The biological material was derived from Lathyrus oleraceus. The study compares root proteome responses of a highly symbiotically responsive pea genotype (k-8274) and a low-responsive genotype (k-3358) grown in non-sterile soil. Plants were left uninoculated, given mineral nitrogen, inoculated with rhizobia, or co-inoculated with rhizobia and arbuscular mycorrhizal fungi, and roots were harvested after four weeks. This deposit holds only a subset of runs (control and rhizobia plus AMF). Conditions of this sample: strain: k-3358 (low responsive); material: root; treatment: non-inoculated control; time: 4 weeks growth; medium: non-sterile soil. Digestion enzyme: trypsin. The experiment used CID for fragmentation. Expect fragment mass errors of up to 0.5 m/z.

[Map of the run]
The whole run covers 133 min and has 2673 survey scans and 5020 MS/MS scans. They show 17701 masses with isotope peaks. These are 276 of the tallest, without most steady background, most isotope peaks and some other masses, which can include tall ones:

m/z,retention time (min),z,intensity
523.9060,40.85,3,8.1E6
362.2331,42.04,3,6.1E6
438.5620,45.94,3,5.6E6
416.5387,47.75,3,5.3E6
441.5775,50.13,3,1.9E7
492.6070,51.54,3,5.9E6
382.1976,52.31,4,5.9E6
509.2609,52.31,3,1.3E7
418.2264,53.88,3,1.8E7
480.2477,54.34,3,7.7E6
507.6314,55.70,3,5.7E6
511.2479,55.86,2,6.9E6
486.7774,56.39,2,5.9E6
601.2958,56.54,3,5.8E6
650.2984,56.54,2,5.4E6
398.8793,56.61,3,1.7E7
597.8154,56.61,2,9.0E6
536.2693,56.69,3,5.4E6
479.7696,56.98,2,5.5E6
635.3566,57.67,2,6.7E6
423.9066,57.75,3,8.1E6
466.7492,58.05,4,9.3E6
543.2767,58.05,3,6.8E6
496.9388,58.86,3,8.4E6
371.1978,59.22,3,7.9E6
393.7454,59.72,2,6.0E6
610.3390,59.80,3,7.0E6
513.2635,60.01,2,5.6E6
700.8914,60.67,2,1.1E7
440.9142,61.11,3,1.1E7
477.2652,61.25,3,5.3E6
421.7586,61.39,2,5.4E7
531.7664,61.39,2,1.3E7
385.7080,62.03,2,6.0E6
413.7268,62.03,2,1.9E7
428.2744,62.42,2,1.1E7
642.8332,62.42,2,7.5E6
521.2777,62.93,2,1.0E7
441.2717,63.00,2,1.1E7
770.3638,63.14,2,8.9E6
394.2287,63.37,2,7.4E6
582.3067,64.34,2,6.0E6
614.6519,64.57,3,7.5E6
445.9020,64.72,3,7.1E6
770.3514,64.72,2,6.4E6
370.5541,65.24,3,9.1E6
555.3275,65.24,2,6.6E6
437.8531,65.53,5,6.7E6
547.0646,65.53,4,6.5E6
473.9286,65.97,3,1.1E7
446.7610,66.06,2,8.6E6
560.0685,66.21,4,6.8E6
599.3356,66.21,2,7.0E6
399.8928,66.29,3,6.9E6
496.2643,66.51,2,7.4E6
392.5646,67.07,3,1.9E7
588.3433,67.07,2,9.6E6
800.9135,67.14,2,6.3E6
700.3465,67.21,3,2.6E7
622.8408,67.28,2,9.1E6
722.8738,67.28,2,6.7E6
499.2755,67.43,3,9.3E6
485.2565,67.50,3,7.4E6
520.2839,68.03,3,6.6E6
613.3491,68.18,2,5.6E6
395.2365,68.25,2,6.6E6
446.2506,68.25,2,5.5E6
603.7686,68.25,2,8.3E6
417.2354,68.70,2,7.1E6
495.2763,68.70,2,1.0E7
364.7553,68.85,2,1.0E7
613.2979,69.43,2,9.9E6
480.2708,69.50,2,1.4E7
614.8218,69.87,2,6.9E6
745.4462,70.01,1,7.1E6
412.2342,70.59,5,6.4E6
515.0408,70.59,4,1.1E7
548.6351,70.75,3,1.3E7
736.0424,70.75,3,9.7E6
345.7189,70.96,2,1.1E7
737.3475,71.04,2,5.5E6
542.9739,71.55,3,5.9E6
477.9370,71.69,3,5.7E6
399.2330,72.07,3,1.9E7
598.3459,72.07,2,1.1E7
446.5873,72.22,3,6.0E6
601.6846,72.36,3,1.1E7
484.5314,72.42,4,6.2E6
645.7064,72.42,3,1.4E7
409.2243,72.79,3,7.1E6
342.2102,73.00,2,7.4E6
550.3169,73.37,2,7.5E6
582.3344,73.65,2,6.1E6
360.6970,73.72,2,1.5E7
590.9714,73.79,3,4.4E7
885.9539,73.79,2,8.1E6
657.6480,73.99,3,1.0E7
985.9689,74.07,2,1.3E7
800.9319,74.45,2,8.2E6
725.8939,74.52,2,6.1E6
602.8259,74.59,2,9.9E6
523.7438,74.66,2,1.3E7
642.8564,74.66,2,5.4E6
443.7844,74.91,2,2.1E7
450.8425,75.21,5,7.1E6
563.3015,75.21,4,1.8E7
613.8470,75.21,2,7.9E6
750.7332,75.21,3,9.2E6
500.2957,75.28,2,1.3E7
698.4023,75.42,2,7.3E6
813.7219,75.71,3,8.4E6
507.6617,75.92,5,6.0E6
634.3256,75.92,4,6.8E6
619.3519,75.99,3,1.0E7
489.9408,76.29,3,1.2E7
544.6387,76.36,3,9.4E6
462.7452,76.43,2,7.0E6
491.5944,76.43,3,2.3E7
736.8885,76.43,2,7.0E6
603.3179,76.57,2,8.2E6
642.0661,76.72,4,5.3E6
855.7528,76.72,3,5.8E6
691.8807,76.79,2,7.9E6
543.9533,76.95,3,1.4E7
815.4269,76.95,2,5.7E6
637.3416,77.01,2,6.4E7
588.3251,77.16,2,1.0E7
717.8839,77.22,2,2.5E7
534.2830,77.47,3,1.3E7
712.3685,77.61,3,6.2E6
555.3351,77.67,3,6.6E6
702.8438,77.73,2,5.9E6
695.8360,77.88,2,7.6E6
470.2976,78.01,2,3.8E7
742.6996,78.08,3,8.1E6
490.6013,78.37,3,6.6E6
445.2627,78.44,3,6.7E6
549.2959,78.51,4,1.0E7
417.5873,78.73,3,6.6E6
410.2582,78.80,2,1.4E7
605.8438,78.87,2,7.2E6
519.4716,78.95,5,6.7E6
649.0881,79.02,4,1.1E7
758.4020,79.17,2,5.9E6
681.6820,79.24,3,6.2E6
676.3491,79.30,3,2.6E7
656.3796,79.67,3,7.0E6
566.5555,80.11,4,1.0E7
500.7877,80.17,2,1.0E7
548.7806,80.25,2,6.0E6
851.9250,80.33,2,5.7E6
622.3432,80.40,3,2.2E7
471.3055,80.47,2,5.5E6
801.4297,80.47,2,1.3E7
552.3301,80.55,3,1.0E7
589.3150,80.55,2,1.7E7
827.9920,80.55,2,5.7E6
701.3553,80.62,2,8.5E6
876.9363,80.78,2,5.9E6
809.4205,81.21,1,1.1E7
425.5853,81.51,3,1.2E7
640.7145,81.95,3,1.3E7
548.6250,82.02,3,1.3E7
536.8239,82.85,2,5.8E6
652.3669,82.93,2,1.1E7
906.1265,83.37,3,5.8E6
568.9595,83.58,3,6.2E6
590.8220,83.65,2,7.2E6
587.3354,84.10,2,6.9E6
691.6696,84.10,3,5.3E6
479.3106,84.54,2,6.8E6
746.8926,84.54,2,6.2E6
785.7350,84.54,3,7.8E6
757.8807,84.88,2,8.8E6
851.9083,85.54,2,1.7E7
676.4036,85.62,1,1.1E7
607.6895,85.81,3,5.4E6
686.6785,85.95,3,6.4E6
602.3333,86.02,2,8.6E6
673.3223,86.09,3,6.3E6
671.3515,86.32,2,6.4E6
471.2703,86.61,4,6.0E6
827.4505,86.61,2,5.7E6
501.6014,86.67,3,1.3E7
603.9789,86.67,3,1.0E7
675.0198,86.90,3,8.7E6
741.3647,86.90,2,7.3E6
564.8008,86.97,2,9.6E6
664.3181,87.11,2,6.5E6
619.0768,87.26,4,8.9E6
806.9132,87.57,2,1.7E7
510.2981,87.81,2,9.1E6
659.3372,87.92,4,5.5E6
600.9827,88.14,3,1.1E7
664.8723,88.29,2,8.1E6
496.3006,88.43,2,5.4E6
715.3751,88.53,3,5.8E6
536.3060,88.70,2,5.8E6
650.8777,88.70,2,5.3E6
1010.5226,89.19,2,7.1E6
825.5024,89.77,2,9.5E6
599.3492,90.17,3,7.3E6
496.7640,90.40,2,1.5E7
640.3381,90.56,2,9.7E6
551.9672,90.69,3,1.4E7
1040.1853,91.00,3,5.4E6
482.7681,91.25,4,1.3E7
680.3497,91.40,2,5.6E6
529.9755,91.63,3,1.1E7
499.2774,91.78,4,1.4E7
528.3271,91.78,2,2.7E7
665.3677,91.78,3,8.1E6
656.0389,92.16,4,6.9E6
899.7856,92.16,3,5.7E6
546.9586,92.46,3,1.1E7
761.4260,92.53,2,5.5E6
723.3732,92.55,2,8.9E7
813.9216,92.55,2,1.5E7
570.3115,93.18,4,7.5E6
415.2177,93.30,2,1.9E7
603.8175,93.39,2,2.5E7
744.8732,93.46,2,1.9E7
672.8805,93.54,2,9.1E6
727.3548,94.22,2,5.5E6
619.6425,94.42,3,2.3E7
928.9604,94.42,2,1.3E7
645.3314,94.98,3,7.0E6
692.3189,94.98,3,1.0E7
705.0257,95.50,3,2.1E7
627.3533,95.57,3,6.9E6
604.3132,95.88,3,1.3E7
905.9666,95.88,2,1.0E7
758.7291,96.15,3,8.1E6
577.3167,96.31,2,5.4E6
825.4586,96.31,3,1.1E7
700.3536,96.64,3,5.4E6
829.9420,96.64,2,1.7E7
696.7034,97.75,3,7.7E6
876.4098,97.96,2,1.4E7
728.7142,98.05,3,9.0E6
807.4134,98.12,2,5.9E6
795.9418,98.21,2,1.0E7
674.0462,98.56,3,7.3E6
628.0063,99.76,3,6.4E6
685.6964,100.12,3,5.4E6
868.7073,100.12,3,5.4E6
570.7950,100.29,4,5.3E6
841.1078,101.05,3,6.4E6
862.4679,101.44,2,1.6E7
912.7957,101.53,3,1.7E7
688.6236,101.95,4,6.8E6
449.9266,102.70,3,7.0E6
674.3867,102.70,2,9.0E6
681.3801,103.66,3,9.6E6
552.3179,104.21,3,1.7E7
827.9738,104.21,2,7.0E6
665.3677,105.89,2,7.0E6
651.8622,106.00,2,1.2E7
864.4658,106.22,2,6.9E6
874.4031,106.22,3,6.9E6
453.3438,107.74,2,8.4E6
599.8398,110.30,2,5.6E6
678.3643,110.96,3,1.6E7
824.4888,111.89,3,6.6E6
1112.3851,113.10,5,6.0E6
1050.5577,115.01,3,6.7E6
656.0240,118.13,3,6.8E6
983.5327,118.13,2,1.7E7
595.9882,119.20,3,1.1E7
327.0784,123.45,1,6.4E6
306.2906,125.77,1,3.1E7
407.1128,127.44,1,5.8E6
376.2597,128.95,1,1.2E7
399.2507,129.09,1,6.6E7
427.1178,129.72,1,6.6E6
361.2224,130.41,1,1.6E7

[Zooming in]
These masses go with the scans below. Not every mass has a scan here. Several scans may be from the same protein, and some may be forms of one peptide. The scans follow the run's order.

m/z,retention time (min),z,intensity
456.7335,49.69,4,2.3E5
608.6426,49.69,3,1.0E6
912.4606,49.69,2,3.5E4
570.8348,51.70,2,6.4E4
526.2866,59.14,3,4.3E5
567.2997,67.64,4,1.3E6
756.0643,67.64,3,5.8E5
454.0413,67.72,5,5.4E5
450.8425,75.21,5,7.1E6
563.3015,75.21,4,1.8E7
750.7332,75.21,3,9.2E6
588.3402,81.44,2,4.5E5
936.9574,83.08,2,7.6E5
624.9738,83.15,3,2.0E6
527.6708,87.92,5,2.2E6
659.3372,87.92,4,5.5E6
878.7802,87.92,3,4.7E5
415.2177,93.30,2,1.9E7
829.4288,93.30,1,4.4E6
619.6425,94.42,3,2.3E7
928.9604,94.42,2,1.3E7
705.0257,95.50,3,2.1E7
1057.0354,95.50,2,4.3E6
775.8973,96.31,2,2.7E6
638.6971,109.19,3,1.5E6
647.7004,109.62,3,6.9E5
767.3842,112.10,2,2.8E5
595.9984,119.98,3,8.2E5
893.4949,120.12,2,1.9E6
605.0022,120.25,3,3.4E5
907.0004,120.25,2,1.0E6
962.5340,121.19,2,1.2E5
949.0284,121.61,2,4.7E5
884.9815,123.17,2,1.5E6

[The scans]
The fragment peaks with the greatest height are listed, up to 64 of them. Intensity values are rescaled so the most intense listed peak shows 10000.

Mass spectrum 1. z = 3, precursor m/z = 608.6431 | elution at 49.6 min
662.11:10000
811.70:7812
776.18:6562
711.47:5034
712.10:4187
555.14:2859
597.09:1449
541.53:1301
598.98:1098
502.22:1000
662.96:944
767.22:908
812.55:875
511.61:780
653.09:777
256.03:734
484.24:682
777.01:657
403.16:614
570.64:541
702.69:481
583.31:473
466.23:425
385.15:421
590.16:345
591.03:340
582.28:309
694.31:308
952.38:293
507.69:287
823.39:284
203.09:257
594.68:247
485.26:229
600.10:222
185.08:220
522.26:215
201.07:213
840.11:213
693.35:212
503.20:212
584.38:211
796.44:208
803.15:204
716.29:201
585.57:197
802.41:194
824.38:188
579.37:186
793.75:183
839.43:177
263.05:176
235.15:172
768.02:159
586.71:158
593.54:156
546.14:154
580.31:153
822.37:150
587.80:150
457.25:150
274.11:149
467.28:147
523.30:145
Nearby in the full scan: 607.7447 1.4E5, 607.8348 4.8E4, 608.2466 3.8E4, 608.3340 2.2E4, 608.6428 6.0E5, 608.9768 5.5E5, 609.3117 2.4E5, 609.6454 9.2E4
Top candidate: DSAEVVDSPKLQAHAEK (confidence 99%)
Protein: Leghemoglobin Lb120-1 (O80405)
Annotated peaks: {"y7": 796.44, "y12++": 662.11, "y13++": 711.47, "y14++": 776.18, "y15++": 811.70, "y15+++": 541.53, "b2": 203.09, "b4": 403.16, "b5": 502.22, "b7": 716.29, "y4-H2O": 466.23, "b2-H2O": 185.08, "b3-H2O": 256.03, "b4-H2O": 385.15, "b6-H2O": 583.31, "y5 or y10++": 555.14, "y14-H2O++ or y14-NH3++": 767.22, "y4-H2O iso1": 467.28, "b5 iso1": 503.20, "b6-H2O iso1": 584.38}

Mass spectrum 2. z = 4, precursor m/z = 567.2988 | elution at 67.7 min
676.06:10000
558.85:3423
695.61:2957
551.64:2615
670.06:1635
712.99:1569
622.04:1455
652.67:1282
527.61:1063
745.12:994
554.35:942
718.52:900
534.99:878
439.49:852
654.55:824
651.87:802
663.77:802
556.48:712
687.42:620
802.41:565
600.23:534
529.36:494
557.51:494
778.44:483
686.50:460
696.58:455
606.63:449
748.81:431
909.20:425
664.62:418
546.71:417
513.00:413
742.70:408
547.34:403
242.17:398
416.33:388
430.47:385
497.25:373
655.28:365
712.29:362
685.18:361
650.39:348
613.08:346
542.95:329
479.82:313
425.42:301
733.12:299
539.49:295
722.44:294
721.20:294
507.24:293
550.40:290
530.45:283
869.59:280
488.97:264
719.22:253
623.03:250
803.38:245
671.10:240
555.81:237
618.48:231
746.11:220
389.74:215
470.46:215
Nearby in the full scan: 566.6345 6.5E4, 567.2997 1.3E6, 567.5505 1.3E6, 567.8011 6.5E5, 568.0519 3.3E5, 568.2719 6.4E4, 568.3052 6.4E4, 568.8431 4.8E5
Top candidate: LQAHAEKVFGM[Oxidation]VHDSAIQLR (confidence 98%)
Protein: Leghemoglobin Lb120-1 (O80405)
Annotated peaks: {"y3": 416.33, "y4": 529.36, "y6": 687.42, "y7": 802.41, "y11++": 622.04, "y12++": 695.61, "y13++": 745.12, "y18+++": 676.06, "y19+++": 718.52, "b2": 242.17, "b6": 650.39, "b7": 778.44, "b8++": 439.49, "b14+++": 527.61, "y7 iso1": 803.38}

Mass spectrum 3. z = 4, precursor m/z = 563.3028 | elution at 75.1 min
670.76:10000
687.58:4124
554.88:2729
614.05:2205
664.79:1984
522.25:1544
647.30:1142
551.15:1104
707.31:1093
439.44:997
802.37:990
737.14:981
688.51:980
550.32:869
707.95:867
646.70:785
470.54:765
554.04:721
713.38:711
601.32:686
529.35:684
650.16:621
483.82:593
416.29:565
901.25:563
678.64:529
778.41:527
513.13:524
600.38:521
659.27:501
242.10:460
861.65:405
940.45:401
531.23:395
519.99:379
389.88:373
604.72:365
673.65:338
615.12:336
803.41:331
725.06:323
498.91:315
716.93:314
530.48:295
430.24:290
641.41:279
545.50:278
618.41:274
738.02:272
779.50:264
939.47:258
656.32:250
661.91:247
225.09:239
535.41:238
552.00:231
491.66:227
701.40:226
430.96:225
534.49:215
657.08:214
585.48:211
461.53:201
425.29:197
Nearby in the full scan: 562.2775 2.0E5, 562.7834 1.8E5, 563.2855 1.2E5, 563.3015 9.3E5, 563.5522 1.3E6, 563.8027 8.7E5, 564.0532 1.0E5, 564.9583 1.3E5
Compared with scan 2, this peptide measures about 15.98 Da lighter. The peaks in common include that scan's b2, b7, b8++, y3, y4 and y7. Moved by the same mass, divided by the ion's charge: that scan's b14+++ to 522.25, y11++ to 614.05, y13++ to 737.14, y18+++ to 670.76.
Top candidate: LQAHAEKVFGMVHDSAIQLR (confidence 99%)
Protein: Leghemoglobin Lb120-1 (O80405)
Annotated peaks: {"y3": 416.29, "y4": 529.35, "y5": 600.38, "y7": 802.37, "y8": 939.47, "y10++": 585.48, "y11++": 614.05, "y13++": 737.14, "y18+++": 670.76, "b2": 242.10, "b7": 778.41, "b8++": 439.44, "b14+++": 522.25, "b15+++": 551.15, "b12-H2O++": 647.30, "y12++ or y6": 687.58, "y4 iso1": 530.48, "b7 iso1": 779.50, "y7 iso1": 803.41}

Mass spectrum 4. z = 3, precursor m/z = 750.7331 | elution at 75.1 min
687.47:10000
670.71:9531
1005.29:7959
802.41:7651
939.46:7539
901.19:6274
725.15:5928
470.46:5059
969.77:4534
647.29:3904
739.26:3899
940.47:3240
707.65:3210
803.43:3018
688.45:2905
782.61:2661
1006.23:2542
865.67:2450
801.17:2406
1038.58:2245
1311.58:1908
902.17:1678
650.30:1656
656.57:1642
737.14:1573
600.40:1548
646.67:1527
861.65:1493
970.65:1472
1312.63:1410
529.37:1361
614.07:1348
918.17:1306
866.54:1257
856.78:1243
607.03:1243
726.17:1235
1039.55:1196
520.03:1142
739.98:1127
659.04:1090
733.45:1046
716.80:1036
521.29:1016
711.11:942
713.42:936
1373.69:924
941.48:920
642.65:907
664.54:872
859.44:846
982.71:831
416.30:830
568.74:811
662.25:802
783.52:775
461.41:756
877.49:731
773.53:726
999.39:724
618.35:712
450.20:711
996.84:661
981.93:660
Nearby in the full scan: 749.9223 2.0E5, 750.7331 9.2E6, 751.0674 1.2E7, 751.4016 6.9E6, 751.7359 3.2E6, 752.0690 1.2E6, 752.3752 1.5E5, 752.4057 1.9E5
Same neutral mass as scan 3, in a different charge state and at about the same time. Shared peaks include that scan's y3, y4, y5, y7, y8, y11++, y13++ and y18+++.
Top candidate: LQAHAEKVFGMVHDSAIQLR (confidence 99%)
Protein: Leghemoglobin Lb120-1 (O80405)
Annotated peaks: {"y3": 416.30, "y4": 529.37, "y5": 600.40, "y7": 802.41, "y8": 939.46, "y8++": 470.46, "y9": 1038.58, "y11++": 614.07, "y12": 1373.69, "y13++": 737.14, "y14++": 801.17, "y15++": 865.67, "y16++": 901.19, "y17++": 969.77, "y18++": 1005.29, "y18+++": 670.71, "b4": 450.20, "b5": 521.29, "b6": 650.30, "b8": 877.49, "b11++": 607.03, "b12": 1311.58, "b12++": 656.57, "b13++": 725.15, "b14++": 782.61, "b16++": 861.65, "b17++": 918.17, "b18++": 981.93, "b8-H2O": 859.44, "b14-H2O++": 773.53, "y6 or y12++": 687.47, "y7 iso1": 803.43, "y8 iso1": 940.47, "y9 iso1": 1039.55, "b12 iso1": 1312.63}

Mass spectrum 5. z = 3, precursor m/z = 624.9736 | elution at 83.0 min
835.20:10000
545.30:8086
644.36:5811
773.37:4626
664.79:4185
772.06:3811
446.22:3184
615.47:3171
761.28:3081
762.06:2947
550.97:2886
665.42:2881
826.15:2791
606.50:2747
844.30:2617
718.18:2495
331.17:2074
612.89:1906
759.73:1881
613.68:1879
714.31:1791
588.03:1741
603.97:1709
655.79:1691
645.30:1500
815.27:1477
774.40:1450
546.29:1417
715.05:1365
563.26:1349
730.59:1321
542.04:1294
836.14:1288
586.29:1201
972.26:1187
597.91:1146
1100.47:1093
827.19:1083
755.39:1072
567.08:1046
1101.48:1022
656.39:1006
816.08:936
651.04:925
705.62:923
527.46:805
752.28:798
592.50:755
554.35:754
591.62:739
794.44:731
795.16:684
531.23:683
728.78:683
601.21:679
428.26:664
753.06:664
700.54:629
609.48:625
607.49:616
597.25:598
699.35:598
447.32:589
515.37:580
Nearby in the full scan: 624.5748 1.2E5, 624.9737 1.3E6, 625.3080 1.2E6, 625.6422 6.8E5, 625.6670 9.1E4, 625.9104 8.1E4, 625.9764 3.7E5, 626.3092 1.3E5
Top candidate: GM[Oxidation]FSFLKDSAEVVDSPK (confidence 99%)
Protein: Leghemoglobin Lb120-1 (O80405)
Annotated peaks: {"y3": 331.17, "y4": 446.22, "y5": 545.30, "y6": 644.36, "y7": 773.37, "y8": 844.30, "y11++": 588.03, "y13++": 718.18, "y14++": 761.28, "y15++": 835.20, "b5": 586.29, "b6": 699.35, "b10": 1100.47, "b10++": 550.97, "b11++": 615.47, "b12++": 664.79, "b13++": 714.31, "b14++": 772.06, "b15++": 815.27, "y4-H2O": 428.26, "y7-H2O": 755.39, "b12-H2O++": 655.79, "y4 iso1": 447.32, "y5 iso1": 546.29, "y6 iso1": 645.30, "y7 iso1": 774.40}

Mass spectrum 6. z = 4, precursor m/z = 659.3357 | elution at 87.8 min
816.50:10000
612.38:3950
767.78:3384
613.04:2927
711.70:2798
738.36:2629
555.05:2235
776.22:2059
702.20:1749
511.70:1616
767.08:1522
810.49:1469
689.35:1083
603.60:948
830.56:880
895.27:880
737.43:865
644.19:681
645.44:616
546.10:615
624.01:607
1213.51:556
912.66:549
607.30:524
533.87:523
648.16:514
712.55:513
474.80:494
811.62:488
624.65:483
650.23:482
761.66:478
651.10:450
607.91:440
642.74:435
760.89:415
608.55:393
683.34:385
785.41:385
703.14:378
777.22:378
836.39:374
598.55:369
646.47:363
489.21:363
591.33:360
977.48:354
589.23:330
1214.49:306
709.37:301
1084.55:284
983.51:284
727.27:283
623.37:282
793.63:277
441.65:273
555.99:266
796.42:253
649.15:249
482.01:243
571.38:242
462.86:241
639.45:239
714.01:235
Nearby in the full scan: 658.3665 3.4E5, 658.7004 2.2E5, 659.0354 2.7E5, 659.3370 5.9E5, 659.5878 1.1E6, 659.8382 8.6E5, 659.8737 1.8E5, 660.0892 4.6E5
Compared with scan 1, the neutral mass is about 810.41 Da heavier. Recurring here: that scan's y7, y13++ and y14++. Shifted by that mass: that scan's b4 to 1213.51 (b11 here).
Top candidate: GMFSFLKDSAEVVDSPKLQAHAEK (confidence 99%)
Protein: Leghemoglobin Lb120-1 (O80405)
Annotated peaks: {"y7": 796.42, "y11++": 612.38, "y13++": 711.70, "y14++": 776.22, "y17++": 912.66, "y19+++": 689.35, "y20+++": 738.36, "y22+++": 816.50, "b10": 1084.55, "b11": 1213.51, "y9++ or y14-H2O+++": 511.70, "y10++ or y5": 555.05, "y14-H2O++ or y21+++": 767.08, "b11 iso1": 1214.49}

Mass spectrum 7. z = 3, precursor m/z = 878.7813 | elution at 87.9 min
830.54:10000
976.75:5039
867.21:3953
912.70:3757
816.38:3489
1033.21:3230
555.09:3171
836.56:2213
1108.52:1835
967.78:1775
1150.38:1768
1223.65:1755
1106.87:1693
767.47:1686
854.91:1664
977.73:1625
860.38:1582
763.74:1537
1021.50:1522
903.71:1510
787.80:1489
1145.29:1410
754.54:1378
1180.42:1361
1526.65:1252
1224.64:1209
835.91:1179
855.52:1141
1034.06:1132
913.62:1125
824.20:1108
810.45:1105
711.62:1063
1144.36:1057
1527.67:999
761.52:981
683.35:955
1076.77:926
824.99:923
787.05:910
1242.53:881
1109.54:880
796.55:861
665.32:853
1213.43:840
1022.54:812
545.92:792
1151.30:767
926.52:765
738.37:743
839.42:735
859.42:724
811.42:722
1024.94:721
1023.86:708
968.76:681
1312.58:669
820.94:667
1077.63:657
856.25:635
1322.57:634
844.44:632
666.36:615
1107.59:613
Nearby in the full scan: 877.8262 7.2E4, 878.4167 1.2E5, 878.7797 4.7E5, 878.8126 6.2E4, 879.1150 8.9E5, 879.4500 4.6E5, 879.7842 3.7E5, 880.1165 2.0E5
The same neutral mass as scan 6, at another charge and at about the same time. The peaks in common include scan 6's b11, y13++, y17++ and y22+++.
Top candidate: GMFSFLKDSAEVVDSPKLQAHAEK (confidence 99%)
Protein: Leghemoglobin Lb120-1 (O80405)
Annotated peaks: {"y5": 555.09, "y9": 1021.50, "y10": 1108.52, "y12": 1322.57, "y13++": 711.62, "y16++": 854.91, "y17++": 912.70, "y19++": 1033.21, "y20++": 1106.87, "y21++": 1150.38, "y22+++": 816.38, "b8": 926.52, "b11": 1213.43, "b12": 1312.58, "b14": 1526.65, "b21++": 1144.36, "b22++": 1180.42, "b6-H2O or y6-H2O": 665.32, "y6 or b6": 683.35, "y18++ or b18++": 976.75, "y11 or y22++": 1223.65, "y9 iso1": 1022.54, "y10 iso1": 1109.54, "b14 iso1": 1527.67}

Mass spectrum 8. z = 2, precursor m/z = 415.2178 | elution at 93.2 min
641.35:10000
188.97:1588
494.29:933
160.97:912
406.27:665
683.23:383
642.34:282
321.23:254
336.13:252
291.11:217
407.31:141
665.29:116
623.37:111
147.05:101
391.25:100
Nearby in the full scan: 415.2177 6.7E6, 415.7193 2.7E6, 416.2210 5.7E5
Top candidate: GMFSFLK (confidence 99%)
Protein: Leghemoglobin Lb120-1 (O80405)
Annotated peaks: {"y1": 147.05, "y4": 494.29, "y5": 641.35, "y5++": 321.23, "b2": 188.97, "b3": 336.13, "b6": 683.23, "y5-H2O": 623.37, "b6-H2O": 665.29, "a2": 160.97, "y5 iso1": 642.34}

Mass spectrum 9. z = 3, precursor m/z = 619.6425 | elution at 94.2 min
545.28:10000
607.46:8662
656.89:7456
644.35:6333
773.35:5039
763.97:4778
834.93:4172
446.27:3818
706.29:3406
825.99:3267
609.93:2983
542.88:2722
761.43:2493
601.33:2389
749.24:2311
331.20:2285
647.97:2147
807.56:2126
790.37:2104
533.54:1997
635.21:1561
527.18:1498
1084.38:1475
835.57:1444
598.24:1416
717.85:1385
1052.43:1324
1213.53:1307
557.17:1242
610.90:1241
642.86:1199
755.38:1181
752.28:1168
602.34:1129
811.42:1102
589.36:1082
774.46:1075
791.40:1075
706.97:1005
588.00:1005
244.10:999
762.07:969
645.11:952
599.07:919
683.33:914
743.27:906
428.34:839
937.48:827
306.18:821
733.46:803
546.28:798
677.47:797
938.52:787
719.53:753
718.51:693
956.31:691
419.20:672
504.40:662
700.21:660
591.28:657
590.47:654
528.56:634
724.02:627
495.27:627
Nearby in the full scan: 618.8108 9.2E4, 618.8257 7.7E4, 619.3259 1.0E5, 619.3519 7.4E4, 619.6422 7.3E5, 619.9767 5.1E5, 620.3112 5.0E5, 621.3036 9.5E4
Relative to scan 5, the neutral mass is about 15.99 Da lighter. Recurring here: scan 5's y4, y5, y6, y7, y11++, y13++, y14++ and y15++. Moved by the same mass, divided by the ion's charge: scan 5's b6 to 683.33, b10 to 1084.38, b10++ to 542.88, b11++ to 607.46, b12++ to 656.89.
Top candidate: GMFSFLKDSAEVVDSPK (confidence 99%)
Protein: Leghemoglobin Lb120-1 (O80405)
Annotated peaks: {"y2": 244.10, "y3": 331.20, "y4": 446.27, "y5": 545.28, "y6": 644.35, "y7": 773.35, "y11++": 588.00, "y13++": 717.85, "y14++": 761.43, "y15++": 834.93, "y15+++": 557.17, "b6": 683.33, "b7": 811.42, "b10": 1084.38, "b10++": 542.88, "b11": 1213.53, "b11++": 607.46, "b12++": 656.89, "b13++": 706.29, "b14++": 763.97, "b15++": 807.56, "y15-H2O++": 825.99, "b11-H2O++": 598.24, "b12-H2O++": 647.97, "y5 iso1": 546.28, "y7 iso1": 774.46}

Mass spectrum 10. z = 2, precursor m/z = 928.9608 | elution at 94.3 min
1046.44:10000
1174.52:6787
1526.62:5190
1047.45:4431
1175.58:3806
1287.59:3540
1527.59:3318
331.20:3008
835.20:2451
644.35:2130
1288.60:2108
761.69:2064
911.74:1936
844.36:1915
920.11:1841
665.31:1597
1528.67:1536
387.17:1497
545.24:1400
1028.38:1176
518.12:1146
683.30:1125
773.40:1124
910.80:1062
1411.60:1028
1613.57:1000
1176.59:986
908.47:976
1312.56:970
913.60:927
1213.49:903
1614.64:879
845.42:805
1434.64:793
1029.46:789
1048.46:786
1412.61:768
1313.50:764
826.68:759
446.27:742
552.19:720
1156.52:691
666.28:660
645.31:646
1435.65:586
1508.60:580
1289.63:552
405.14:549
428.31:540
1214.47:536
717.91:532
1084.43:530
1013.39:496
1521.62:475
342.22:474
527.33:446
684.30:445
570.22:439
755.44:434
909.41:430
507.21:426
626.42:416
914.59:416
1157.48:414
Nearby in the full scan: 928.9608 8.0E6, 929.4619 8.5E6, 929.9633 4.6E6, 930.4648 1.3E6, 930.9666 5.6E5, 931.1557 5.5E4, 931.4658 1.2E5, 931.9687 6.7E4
The same neutral mass as scan 9, in a different charge state and at about the same time. Shared peaks include scan 9's y3, y4, y5, y6, y7, y13++, y14++ and y15++.
Top candidate: GMFSFLKDSAEVVDSPK (confidence 99%)
Protein: Leghemoglobin Lb120-1 (O80405)
Annotated peaks: {"y3": 331.20, "y4": 446.27, "y5": 545.24, "y6": 644.35, "y7": 773.40, "y8": 844.36, "y10": 1046.44, "y11": 1174.52, "y12": 1287.59, "y13": 1434.64, "y13++": 717.91, "y14": 1521.62, "y14++": 761.69, "y15++": 835.20, "b5": 570.22, "b6": 683.30, "b9": 1013.39, "b9++": 507.21, "b10": 1084.43, "b11": 1213.49, "b12": 1312.56, "b13": 1411.60, "b14": 1526.62, "b15": 1613.57, "y4-H2O": 428.31, "y5-H2O": 527.33, "y6-H2O": 626.42, "y10-H2O": 1028.38, "y11-H2O": 1156.52, "b4-H2O": 405.14, "b5-H2O": 552.19, "b6-H2O": 665.31, "b8-H2O": 908.47, "b14-H2O": 1508.60, "prec-H2O++": 920.11, "y6 iso1": 645.31, "b6 iso1": 684.30, "y8 iso1": 845.42, "y10 iso1": 1047.45, "y11 iso1": 1175.58, "b11 iso1": 1214.47, "y12 iso1": 1288.60, "b12 iso1": 1313.50, "b13 iso1": 1412.61, "y13 iso1": 1435.65, "b14 iso1": 1527.59, "b15 iso1": 1614.64}

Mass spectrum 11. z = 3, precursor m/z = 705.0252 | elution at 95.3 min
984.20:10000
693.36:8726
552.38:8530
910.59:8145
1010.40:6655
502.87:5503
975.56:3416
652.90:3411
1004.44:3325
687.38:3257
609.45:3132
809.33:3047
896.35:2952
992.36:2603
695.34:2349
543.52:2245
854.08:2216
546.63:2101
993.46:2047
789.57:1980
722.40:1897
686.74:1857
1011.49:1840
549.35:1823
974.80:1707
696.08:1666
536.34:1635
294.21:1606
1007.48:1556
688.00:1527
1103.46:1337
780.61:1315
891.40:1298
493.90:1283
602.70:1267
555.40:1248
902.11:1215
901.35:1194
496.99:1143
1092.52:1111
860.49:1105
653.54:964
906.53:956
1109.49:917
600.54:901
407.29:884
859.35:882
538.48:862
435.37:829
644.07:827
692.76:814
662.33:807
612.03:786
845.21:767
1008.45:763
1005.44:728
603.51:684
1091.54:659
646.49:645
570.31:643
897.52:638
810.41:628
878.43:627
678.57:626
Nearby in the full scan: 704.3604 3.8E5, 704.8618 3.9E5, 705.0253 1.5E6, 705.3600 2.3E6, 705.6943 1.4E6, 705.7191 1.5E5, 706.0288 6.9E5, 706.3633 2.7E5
Top candidate: GFTEKQEALVNSSWELFK (confidence 99%)
Protein: Leghemoglobin Lb120-1 (O80405)
Annotated peaks: {"y2": 294.21, "y3": 407.29, "y4": 536.34, "y5": 722.40, "y6": 809.33, "y7": 896.35, "y8": 1010.40, "y9": 1109.49, "y9++": 555.40, "y10++": 612.03, "b8": 891.40, "b9": 1004.44, "b9++": 502.87, "b10": 1103.46, "b10++": 552.38, "b11++": 609.45, "b12++": 652.90, "b14++": 789.57, "b15++": 854.08, "b16++": 910.59, "b17++": 984.20, "y7-H2O": 878.43, "y9-H2O": 1091.54, "b9-H2O++": 493.90, "b13-H2O++": 687.38, "b16-H2O++": 901.35, "y6 iso1": 810.41, "y7 iso1": 897.52, "b9 iso1": 1005.44, "y8 iso1": 1011.49}

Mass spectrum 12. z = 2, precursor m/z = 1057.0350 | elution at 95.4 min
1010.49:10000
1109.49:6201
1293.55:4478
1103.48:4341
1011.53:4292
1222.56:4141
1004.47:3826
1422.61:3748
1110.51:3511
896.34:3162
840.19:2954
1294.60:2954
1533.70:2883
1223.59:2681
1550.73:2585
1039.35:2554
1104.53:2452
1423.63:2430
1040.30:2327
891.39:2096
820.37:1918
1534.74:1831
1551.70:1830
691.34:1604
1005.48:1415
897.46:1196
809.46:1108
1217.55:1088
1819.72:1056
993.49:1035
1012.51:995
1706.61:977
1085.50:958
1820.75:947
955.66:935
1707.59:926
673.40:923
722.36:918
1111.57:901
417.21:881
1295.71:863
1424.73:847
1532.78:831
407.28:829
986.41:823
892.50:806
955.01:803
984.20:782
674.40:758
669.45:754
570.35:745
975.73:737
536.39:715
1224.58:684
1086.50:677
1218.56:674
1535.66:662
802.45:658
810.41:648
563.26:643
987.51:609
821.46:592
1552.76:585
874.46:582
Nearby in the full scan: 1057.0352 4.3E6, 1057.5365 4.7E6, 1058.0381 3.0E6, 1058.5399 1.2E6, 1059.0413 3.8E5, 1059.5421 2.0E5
Same neutral mass as scan 11, at another charge and at about the same time. Shared peaks include that scan's b10, y3, y4, y5, y6, y7, y8 and y9.
Top candidate: GFTEKQEALVNSSWELFK (confidence 99%)
Protein: Leghemoglobin Lb120-1 (O80405)
Annotated peaks: {"y3": 407.28, "y4": 536.39, "y5": 722.36, "y6": 809.46, "y7": 896.34, "y8": 1010.49, "y9": 1109.49, "y10": 1222.56, "y11": 1293.55, "y12": 1422.61, "y13": 1550.73, "y14++": 840.19, "y16++": 955.01, "b5": 563.26, "b6": 691.34, "b7": 820.37, "b8": 891.39, "b9": 1004.47, "b10": 1103.48, "b11": 1217.55, "b15": 1706.61, "b16": 1819.72, "y8-NH3": 993.49, "y13-H2O": 1532.78, "y13-NH3": 1533.70, "b4-H2O": 417.21, "b6-H2O": 673.40, "b7-H2O": 802.45, "b8-NH3": 874.46, "b9-H2O": 986.41, "b10-H2O": 1085.50, "y6 iso1": 810.41, "b7 iso1": 821.46, "b8 iso1": 892.50, "y7 iso1": 897.46, "b9 iso1": 1005.48, "y8 iso1": 1011.53, "b10 iso1": 1104.53, "y9 iso1": 1110.51, "b11 iso1": 1218.56, "y10 iso1": 1223.59, "y11 iso1": 1294.60, "y12 iso1": 1423.63, "y13-NH3 iso1": 1534.74, "y13 iso1": 1551.70, "b15 iso1": 1707.59, "b16 iso1": 1820.75}

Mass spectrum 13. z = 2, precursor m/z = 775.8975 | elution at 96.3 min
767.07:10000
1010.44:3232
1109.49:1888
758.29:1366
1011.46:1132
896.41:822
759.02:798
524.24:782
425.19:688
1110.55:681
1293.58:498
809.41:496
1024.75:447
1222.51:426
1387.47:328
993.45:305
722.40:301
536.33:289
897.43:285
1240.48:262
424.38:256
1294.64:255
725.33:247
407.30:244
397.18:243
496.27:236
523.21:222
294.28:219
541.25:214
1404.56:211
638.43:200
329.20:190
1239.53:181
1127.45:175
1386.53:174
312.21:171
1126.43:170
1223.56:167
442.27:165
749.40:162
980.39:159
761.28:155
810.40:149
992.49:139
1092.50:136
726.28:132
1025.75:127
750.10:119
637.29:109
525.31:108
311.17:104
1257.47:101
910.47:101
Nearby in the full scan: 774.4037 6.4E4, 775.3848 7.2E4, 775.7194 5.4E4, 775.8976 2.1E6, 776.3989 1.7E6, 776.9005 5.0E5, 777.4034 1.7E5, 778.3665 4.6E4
Relative to scan 11, the neutral mass is about 562.27 Da lighter. Recurring here: that scan's y2, y3, y4, y5, y6, y7, y8 and y9. Shifted by that mass: scan 11's b10 to 541.25 (b5 here).
Top candidate: QEALVNSSWELFK (confidence 99%)
Protein: Leghemoglobin Lb120-1 (O80405)
Annotated peaks: {"y2": 294.28, "y3": 407.30, "y4": 536.33, "y5": 722.40, "y6": 809.41, "y7": 896.41, "y8": 1010.44, "y9": 1109.49, "y10": 1222.51, "y11": 1293.58, "b5": 541.25, "b12": 1404.56, "y8-NH3": 993.45, "b4-NH3": 425.19, "b5-H2O": 523.21, "b5-NH3": 524.24, "b6-H2O": 637.29, "b7-NH3": 725.33, "b11-H2O": 1239.53, "b11-NH3": 1240.48, "b12-NH3": 1387.47, "prec-H2O++": 767.07, "b5-NH3 iso1": 525.31, "b7-NH3 iso1": 726.28, "y6 iso1": 810.40, "y7 iso1": 897.43, "y8 iso1": 1011.46, "y9 iso1": 1110.55, "y10 iso1": 1223.56, "y11 iso1": 1294.64}

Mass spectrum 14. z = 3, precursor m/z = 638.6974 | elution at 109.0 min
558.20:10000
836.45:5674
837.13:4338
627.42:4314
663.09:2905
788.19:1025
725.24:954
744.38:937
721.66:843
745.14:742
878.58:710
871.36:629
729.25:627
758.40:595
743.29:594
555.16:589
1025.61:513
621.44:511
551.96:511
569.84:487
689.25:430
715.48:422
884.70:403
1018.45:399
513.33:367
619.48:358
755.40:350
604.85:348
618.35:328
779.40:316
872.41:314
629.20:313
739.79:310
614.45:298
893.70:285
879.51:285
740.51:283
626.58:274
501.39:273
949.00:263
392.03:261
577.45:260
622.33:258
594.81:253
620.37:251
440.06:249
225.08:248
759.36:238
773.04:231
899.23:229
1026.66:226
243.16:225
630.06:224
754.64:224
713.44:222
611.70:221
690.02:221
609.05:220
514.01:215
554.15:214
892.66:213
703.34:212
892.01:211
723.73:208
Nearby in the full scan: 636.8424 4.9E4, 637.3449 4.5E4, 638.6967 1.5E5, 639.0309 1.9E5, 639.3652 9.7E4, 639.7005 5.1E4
Top candidate: QNPSYSVLFYTIILKK (confidence 99%)
Protein: Leghemoglobin Lb120-1 (O80405)
Annotated peaks: {"y4": 501.39, "y5": 614.45, "y6": 715.48, "y7": 878.58, "y8": 1025.61, "y8++": 513.33, "y10++": 619.48, "y11++": 663.09, "y12++": 744.38, "y13++": 788.19, "y14++": 836.45, "y14+++": 558.20, "b2": 243.16, "y7 iso1": 879.51, "y8 iso1": 1026.66}

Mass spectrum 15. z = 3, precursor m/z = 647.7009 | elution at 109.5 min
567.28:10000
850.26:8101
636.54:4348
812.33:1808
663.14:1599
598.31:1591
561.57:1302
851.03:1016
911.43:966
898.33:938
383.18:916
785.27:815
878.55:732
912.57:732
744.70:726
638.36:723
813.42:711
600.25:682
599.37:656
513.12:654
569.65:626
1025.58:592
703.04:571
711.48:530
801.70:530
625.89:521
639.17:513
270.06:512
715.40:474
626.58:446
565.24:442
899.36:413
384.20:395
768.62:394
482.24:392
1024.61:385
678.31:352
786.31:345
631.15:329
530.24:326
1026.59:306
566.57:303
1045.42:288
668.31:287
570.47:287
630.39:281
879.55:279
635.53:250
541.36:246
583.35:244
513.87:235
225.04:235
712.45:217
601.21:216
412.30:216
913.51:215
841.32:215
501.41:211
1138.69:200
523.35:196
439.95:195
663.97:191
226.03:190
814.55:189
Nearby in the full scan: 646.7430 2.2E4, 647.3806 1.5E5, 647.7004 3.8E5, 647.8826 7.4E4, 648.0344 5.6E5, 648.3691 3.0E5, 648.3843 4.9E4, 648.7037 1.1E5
Top candidate: QNPNYSVLFYTIILKK (confidence 99%)
Protein: a variant or close relative of Leghemoglobin Lb120-1 (O80405)
Annotated peaks: {"y4": 501.41, "y6": 715.40, "y7": 878.55, "y8": 1025.58, "y9": 1138.69, "y11++": 663.14, "y13++": 801.70, "y14++": 850.26, "y14+++": 567.28, "b5-NH3": 600.25, "b7-H2O": 785.27, "b5-NH3 iso1": 601.21, "y7 iso1": 879.55, "y8 iso1": 1026.59}

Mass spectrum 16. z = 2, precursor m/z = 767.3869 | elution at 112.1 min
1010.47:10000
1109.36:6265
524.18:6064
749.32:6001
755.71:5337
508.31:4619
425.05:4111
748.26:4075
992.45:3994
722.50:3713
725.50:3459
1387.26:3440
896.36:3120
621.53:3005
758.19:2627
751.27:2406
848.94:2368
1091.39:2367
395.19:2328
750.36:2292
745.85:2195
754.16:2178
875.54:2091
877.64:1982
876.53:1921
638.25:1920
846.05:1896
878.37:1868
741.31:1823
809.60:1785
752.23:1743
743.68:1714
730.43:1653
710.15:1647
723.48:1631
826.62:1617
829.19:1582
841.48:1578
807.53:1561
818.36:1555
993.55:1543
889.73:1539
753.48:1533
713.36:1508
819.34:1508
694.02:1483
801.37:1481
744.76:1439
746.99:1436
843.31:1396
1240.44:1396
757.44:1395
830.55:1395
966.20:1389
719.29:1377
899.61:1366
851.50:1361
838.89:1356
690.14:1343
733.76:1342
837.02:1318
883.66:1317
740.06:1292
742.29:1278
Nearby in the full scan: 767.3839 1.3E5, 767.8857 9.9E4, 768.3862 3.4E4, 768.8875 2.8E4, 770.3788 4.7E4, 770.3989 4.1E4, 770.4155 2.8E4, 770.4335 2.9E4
Relative to scan 13, the neutral mass is about 17.02 Da lighter. Shared peaks include that scan's y5, y7, y8 and y9. Moved by the same mass: that scan's b5 to 524.18.
Top candidate: [Gln->pyro-Glu]-QEALVNSSWELFK (confidence 99%)
Protein: Leghemoglobin Lb120-1 (O80405)
Annotated peaks: {"y5": 722.50, "y7": 896.36, "y8": 1010.47, "y9": 1109.36, "b4": 425.05, "b5": 524.18, "b6": 638.25, "b7": 725.50, "b11": 1240.44, "y7-H2O": 878.37, "prec-H2O++": 758.19, "y5 iso1": 723.48}

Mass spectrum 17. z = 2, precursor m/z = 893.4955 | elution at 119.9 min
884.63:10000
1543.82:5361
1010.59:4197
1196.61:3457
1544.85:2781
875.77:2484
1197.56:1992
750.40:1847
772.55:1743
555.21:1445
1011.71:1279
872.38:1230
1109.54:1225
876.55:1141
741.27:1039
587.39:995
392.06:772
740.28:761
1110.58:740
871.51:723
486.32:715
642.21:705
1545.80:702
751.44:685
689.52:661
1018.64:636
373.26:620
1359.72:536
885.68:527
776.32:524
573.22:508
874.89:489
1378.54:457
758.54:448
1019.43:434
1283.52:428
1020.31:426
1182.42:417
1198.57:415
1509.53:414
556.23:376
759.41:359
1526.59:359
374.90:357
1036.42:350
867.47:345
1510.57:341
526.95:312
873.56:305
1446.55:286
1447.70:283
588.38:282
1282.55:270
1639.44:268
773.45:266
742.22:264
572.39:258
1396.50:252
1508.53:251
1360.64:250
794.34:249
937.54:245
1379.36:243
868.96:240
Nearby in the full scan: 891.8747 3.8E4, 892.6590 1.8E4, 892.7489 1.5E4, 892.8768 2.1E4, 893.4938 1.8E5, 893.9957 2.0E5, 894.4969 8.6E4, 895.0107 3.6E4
Against scan 14, this peptide measures about 128.09 Da lighter. Moved by the same mass, divided by the ion's charge: that scan's y4 to 373.26 (y3 here), y5 to 486.32 (y4 here), y6 to 587.39 (y5 here), y7 to 750.40 (y6 here), y10++ to 555.21 (y9++ here).
Top candidate: QNPSYSVLFYTIILK (confidence 99%)
Protein: Leghemoglobin Lb120-1 (O80405)
Annotated peaks: {"y3": 373.26, "y4": 486.32, "y5": 587.39, "y6": 750.40, "y8": 1010.59, "y9": 1109.54, "y9++": 555.21, "y10": 1196.61, "y11": 1359.72, "y13": 1543.82, "y13++": 772.55, "b7": 776.32, "b9": 1036.42, "b13": 1526.59, "b5-NH3": 573.22, "b8-H2O": 871.51, "b8-NH3": 872.38, "b10-NH3": 1182.42, "b11-H2O": 1282.55, "b11-NH3": 1283.52, "prec-H2O++": 884.63, "y5 iso1": 588.38, "y6 iso1": 751.44, "b8-NH3 iso1": 873.56, "y8 iso1": 1011.71, "y9 iso1": 1110.58, "y10 iso1": 1197.56, "y11 iso1": 1360.64, "y13 iso1": 1544.85}

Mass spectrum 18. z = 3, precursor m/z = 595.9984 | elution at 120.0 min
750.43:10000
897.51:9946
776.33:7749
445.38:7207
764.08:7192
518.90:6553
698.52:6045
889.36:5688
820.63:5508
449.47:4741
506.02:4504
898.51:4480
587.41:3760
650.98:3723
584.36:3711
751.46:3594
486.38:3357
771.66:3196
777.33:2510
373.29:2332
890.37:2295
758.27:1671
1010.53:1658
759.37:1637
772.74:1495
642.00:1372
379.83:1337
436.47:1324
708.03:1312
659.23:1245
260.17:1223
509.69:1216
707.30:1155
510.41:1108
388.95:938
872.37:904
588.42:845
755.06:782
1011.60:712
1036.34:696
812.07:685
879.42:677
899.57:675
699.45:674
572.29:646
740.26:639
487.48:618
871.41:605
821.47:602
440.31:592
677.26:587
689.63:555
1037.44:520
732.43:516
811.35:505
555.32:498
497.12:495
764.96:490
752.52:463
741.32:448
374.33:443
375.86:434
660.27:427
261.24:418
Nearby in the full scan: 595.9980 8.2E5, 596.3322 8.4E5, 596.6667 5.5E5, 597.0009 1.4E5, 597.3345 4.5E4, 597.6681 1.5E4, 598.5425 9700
Same neutral mass as scan 17, in a different charge state and at about the same time. Shared peaks include scan 17's b7, b9, y3, y4, y5, y6, y8 and y9++.
Top candidate: QNPSYSVLFYTIILK (confidence 99%)
Protein: Leghemoglobin Lb120-1 (O80405)
Annotated peaks: {"y2": 260.17, "y3": 373.29, "y4": 486.38, "y5": 587.41, "y6": 750.43, "y6++": 375.86, "y7": 897.51, "y7++": 449.47, "y8": 1010.53, "y8++": 506.02, "y9++": 555.32, "b6": 677.26, "b7": 776.33, "b7++": 388.95, "b8": 889.36, "b8++": 445.38, "b9": 1036.34, "b9++": 518.90, "b11++": 650.98, "b12++": 707.30, "b13++": 764.08, "b14++": 820.63, "y6-H2O": 732.43, "y7-H2O++": 440.31, "b5-H2O": 572.29, "b6-H2O": 659.23, "b7-H2O": 758.27, "b7-H2O++": 379.83, "b8-H2O": 871.41, "b8-NH3": 872.37, "b8-H2O++": 436.47, "b9-H2O++": 509.69, "b11-H2O++": 642.00, "b12-H2O++": 698.52, "b13-H2O++": 755.06, "y3 iso1": 374.33, "y4 iso1": 487.48, "y5 iso1": 588.42, "y6 iso1": 751.46, "b7 iso1": 777.33, "b8 iso1": 890.37, "y7 iso1": 898.51, "y8 iso1": 1011.60, "b9 iso1": 1037.44}

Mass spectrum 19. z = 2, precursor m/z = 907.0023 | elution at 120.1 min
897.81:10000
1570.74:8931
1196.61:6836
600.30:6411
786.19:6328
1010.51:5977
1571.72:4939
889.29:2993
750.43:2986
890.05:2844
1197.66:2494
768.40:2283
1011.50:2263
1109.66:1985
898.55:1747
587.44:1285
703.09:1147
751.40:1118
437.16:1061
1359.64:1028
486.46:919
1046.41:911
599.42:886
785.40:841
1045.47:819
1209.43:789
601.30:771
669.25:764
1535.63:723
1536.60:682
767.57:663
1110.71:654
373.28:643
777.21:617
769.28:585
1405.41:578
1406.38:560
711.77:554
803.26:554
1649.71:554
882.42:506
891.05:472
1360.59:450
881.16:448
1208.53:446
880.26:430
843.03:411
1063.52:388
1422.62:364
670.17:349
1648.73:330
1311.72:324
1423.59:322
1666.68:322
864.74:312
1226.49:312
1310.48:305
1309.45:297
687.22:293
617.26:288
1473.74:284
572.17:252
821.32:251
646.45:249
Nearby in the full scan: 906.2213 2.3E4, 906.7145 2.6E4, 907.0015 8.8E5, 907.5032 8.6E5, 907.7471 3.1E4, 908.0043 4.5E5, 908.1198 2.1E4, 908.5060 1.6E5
Compared with scan 15, this peptide measures about 128.09 Da lighter. Moved by the same mass, divided by the ion's charge: scan 15's y4 to 373.28 (y3 here), y6 to 587.44 (y5 here), y7 to 750.43 (y6 here), y9 to 1010.51 (y8 here), y14++ to 786.19 (y13++ here).
Top candidate: QNPNYSVLFYTIILK (confidence 99%)
Protein: a variant or close relative of Leghemoglobin Lb120-1 (O80405)
Annotated peaks: {"y3": 373.28, "y4": 486.46, "y5": 587.44, "y6": 750.43, "y8": 1010.51, "y9": 1109.66, "y10": 1196.61, "y11": 1359.64, "y12": 1473.74, "y13": 1570.74, "y13++": 786.19, "y14++": 843.03, "b5": 617.26, "b7": 803.26, "b9": 1063.52, "b10": 1226.49, "b4-NH3": 437.16, "b5-NH3": 600.30, "b6-NH3": 687.22, "b7-H2O": 785.40, "b9-H2O": 1045.47, "b9-NH3": 1046.41, "b10-H2O": 1208.53, "b10-NH3": 1209.43, "b11-H2O": 1309.45, "b11-NH3": 1310.48, "b12-H2O": 1422.62, "b13-H2O": 1535.63, "b14-H2O": 1648.73, "b14-NH3": 1649.71, "prec-H2O++": 897.81, "b5-NH3 iso1": 601.30, "y6 iso1": 751.40, "y8 iso1": 1011.50, "y9 iso1": 1110.71, "y10 iso1": 1197.66, "y11 iso1": 1360.59, "y13 iso1": 1571.72}

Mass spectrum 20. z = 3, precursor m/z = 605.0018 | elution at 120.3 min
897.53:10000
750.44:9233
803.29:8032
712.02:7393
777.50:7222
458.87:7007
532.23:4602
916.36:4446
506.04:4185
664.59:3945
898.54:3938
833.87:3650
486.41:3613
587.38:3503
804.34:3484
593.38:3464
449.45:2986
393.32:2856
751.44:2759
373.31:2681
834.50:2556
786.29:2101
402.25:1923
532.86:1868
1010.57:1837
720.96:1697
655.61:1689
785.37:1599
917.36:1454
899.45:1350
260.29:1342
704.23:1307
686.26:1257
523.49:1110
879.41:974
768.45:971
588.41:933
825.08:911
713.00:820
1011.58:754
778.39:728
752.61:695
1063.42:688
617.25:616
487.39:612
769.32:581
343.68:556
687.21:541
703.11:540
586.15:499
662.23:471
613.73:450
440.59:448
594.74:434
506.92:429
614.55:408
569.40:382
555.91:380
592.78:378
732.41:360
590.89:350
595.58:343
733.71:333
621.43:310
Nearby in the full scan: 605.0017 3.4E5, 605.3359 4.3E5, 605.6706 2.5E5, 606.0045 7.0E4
Same neutral mass as scan 19, at another charge and at about the same time. Shared peaks include scan 19's b5, b7, b9, y3, y4, y5, y6 and y8.
Top candidate: QNPNYSVLFYTIILK (confidence 99%)
Protein: a variant or close relative of Leghemoglobin Lb120-1 (O80405)
Annotated peaks: {"y2": 260.29, "y3": 373.31, "y4": 486.41, "y5": 587.38, "y6": 750.44, "y7": 897.53, "y7++": 449.45, "y8": 1010.57, "y8++": 506.04, "b5": 617.25, "b6": 704.23, "b7": 803.29, "b7++": 402.25, "b8": 916.36, "b8++": 458.87, "b9": 1063.42, "b9++": 532.23, "b10++": 613.73, "b11++": 664.59, "b12++": 720.96, "b13++": 777.50, "b14++": 833.87, "y5-H2O": 569.40, "y6-H2O": 732.41, "b6-H2O": 686.26, "b7-H2O": 785.37, "b7-H2O++": 393.32, "b9-H2O++": 523.49, "b12-H2O++": 712.02, "b13-H2O++": 768.45, "b14-H2O++": 825.08, "y13++ or b7-NH3": 786.29, "y4 iso1": 487.39, "y5 iso1": 588.41, "y6 iso1": 751.44, "b7 iso1": 804.34, "y7 iso1": 898.54, "b8 iso1": 917.36, "y8 iso1": 1011.58}

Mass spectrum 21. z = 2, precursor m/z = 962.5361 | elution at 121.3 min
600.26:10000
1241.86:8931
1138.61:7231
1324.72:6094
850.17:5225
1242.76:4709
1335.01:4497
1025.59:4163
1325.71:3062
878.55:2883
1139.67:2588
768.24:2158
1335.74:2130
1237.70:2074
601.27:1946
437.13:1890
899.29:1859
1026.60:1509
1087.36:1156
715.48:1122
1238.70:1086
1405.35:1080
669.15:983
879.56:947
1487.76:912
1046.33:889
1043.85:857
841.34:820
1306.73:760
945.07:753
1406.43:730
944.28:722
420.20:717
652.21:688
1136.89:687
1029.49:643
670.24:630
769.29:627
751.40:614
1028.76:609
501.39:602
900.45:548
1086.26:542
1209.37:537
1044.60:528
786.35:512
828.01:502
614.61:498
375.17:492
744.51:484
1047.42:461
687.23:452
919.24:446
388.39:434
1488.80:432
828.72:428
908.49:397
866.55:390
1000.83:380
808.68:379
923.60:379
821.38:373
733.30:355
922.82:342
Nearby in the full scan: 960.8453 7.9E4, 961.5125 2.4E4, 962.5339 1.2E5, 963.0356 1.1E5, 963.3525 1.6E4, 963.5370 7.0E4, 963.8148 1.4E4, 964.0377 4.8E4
Relative to scan 15, the neutral mass is about 17.02 Da lighter. The peaks in common include scan 15's y4, y6, y7, y8, y9 and y14++.
Top candidate: [Gln->pyro-Glu]-QNPNYSVLFYTIILKK (confidence 99%)
Protein: a variant or close relative of Leghemoglobin Lb120-1 (O80405)
Annotated peaks: {"y4": 501.39, "y6": 715.48, "y7": 878.55, "y8": 1025.59, "y9": 1138.61, "y10": 1237.70, "y11": 1324.72, "y12": 1487.76, "y12++": 744.51, "y14++": 850.17, "b4": 437.13, "b5": 600.26, "b6": 687.23, "b7": 786.35, "b8": 899.29, "b9": 1046.33, "b10": 1209.37, "y11-H2O": 1306.73, "b4-NH3": 420.20, "b6-H2O": 669.15, "b7-H2O": 768.24, "b9-NH3": 1029.49, "b5 iso1": 601.27, "y7 iso1": 879.56, "b8 iso1": 900.45, "y8 iso1": 1026.60, "b9 iso1": 1047.42, "y9 iso1": 1139.67, "y10 iso1": 1238.70, "y11 iso1": 1325.71, "y12 iso1": 1488.80}

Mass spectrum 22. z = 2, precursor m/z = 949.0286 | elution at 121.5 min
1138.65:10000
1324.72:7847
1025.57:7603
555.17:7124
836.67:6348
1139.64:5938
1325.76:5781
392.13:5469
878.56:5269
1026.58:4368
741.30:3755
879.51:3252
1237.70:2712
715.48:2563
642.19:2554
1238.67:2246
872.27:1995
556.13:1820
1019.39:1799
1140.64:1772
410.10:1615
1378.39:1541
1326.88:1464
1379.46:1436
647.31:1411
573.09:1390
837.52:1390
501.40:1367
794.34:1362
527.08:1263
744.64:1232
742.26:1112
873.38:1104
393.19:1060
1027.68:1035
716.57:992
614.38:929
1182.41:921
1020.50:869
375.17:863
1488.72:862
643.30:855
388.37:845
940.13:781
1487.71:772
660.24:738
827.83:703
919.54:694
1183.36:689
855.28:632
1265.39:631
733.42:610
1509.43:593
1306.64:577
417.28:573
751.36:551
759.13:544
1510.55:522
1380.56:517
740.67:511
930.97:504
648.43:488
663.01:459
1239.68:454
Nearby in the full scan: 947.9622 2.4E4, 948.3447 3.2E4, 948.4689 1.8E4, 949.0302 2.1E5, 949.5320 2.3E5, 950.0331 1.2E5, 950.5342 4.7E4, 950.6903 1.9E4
Against scan 14, the neutral mass is about 17.03 Da lighter. Recurring here: that scan's y4, y5, y6, y7, y8, y11++, y12++ and y14++.
Top candidate: [Gln->pyro-Glu]-QNPSYSVLFYTIILKK (confidence 99%)
Protein: Leghemoglobin Lb120-1 (O80405)
Annotated peaks: {"y3": 388.37, "y4": 501.40, "y5": 614.38, "y6": 715.48, "y7": 878.56, "y8": 1025.57, "y9": 1138.65, "y10": 1237.70, "y11": 1324.72, "y11++": 663.01, "y12": 1487.71, "y12++": 744.64, "y14++": 836.67, "b4": 410.10, "b5": 573.09, "b6": 660.24, "b7": 759.13, "b8": 872.27, "b9": 1019.39, "b10": 1182.41, "y11-H2O": 1306.64, "b4-H2O": 392.13, "b5-H2O": 555.17, "b6-H2O": 642.19, "b7-H2O": 741.30, "b8-NH3": 855.28, "b11-H2O": 1265.39, "prec-H2O++": 940.13, "b4-H2O iso1": 393.19, "b6-H2O iso1": 643.30, "y6 iso1": 716.57, "b8 iso1": 873.38, "y7 iso1": 879.51, "b9 iso1": 1020.50, "y8 iso1": 1026.58, "y9 iso1": 1139.64, "b10 iso1": 1183.36, "y10 iso1": 1238.67, "y11 iso1": 1325.76, "y12 iso1": 1488.72}

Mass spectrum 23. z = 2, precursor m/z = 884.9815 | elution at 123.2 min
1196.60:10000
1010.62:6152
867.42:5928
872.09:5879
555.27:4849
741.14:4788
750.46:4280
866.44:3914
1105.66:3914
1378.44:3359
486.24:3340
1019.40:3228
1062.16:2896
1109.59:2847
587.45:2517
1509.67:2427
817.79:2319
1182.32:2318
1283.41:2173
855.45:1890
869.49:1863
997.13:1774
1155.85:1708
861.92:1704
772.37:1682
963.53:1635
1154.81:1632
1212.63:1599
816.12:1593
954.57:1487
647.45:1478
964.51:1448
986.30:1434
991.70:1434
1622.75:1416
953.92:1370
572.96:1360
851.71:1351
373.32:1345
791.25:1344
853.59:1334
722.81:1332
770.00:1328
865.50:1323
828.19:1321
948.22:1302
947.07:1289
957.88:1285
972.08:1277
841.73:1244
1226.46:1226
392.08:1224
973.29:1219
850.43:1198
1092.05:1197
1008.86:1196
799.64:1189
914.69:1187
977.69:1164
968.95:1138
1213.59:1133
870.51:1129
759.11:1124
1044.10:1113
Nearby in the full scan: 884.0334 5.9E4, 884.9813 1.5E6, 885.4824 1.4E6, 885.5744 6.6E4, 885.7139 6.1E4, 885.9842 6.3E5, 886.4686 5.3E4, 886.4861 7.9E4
Relative to scan 18, this peptide measures about 17.02 Da lighter. The peaks in common include that scan's y3, y4, y5, y6 and y8. Moved by the same mass: scan 18's b7 to 759.11, b8 to 872.09, b9 to 1019.40.
Top candidate: [Gln->pyro-Glu]-QNPSYSVLFYTIILK (confidence 99%)
Protein: Leghemoglobin Lb120-1 (O80405)
Annotated peaks: {"y3": 373.32, "y4": 486.24, "y5": 587.45, "y6": 750.46, "y8": 1010.62, "y9": 1109.59, "y10": 1196.60, "y13++": 772.37, "b5": 572.96, "b7": 759.11, "b8": 872.09, "b9": 1019.40, "b10": 1182.32, "b11": 1283.41, "b13": 1509.67, "b14": 1622.75, "b4-H2O": 392.08, "b7-H2O": 741.14, "b12-H2O": 1378.44, "y9++ or b5-H2O": 555.27}

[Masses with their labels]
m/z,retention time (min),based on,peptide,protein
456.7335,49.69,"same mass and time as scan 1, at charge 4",DSAEVVDSPKLQAHAEK,Leghemoglobin Lb120-1 (O80405)
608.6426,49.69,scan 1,DSAEVVDSPKLQAHAEK,Leghemoglobin Lb120-1 (O80405)
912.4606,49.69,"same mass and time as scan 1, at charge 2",DSAEVVDSPKLQAHAEK,Leghemoglobin Lb120-1 (O80405)
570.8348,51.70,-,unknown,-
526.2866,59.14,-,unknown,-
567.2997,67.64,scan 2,LQAHAEKVFGM[Oxidation]VHDSAIQLR,Leghemoglobin Lb120-1 (O80405)
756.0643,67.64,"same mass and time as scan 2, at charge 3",LQAHAEKVFGM[Oxidation]VHDSAIQLR,Leghemoglobin Lb120-1 (O80405)
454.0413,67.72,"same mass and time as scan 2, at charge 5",LQAHAEKVFGM[Oxidation]VHDSAIQLR,Leghemoglobin Lb120-1 (O80405)
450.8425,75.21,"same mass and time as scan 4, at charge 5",LQAHAEKVFGMVHDSAIQLR,Leghemoglobin Lb120-1 (O80405)
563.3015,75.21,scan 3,LQAHAEKVFGMVHDSAIQLR,Leghemoglobin Lb120-1 (O80405)
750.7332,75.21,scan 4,LQAHAEKVFGMVHDSAIQLR,Leghemoglobin Lb120-1 (O80405)
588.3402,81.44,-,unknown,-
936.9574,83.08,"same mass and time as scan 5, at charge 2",GM[Oxidation]FSFLKDSAEVVDSPK,Leghemoglobin Lb120-1 (O80405)
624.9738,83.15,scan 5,GM[Oxidation]FSFLKDSAEVVDSPK,Leghemoglobin Lb120-1 (O80405)
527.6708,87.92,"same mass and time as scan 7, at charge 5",GMFSFLKDSAEVVDSPKLQAHAEK,Leghemoglobin Lb120-1 (O80405)
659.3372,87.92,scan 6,GMFSFLKDSAEVVDSPKLQAHAEK,Leghemoglobin Lb120-1 (O80405)
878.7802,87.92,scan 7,GMFSFLKDSAEVVDSPKLQAHAEK,Leghemoglobin Lb120-1 (O80405)
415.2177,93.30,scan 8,GMFSFLK,Leghemoglobin Lb120-1 (O80405)
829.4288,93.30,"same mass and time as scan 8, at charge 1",GMFSFLK,Leghemoglobin Lb120-1 (O80405)
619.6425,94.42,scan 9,GMFSFLKDSAEVVDSPK,Leghemoglobin Lb120-1 (O80405)
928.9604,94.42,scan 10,GMFSFLKDSAEVVDSPK,Leghemoglobin Lb120-1 (O80405)
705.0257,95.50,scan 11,GFTEKQEALVNSSWELFK,Leghemoglobin Lb120-1 (O80405)
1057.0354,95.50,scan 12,GFTEKQEALVNSSWELFK,Leghemoglobin Lb120-1 (O80405)
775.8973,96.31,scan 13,QEALVNSSWELFK,Leghemoglobin Lb120-1 (O80405)
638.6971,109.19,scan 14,QNPSYSVLFYTIILKK,Leghemoglobin Lb120-1 (O80405)
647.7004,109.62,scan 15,QNPNYSVLFYTIILKK,a variant or close relative of Leghemoglobin Lb120-1 (O80405)
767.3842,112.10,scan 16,[Gln->pyro-Glu]-QEALVNSSWELFK,Leghemoglobin Lb120-1 (O80405)
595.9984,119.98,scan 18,QNPSYSVLFYTIILK,Leghemoglobin Lb120-1 (O80405)
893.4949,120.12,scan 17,QNPSYSVLFYTIILK,Leghemoglobin Lb120-1 (O80405)
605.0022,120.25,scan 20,QNPNYSVLFYTIILK,a variant or close relative of Leghemoglobin Lb120-1 (O80405)
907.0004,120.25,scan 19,QNPNYSVLFYTIILK,a variant or close relative of Leghemoglobin Lb120-1 (O80405)
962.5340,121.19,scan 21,[Gln->pyro-Glu]-QNPNYSVLFYTIILKK,a variant or close relative of Leghemoglobin Lb120-1 (O80405)
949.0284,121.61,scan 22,[Gln->pyro-Glu]-QNPSYSVLFYTIILKK,Leghemoglobin Lb120-1 (O80405)
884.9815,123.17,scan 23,[Gln->pyro-Glu]-QNPSYSVLFYTIILK,Leghemoglobin Lb120-1 (O80405)

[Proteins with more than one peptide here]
- Scans 1, 2, 3, 4, 5, 6, 7, 8, 9, 10, 11, 12, 13, 14, 15, 16, 17, 18, 19, 20, 21, 22 and 23: 11 peptides of Leghemoglobin Lb120-1 (O80405) or of its close relatives.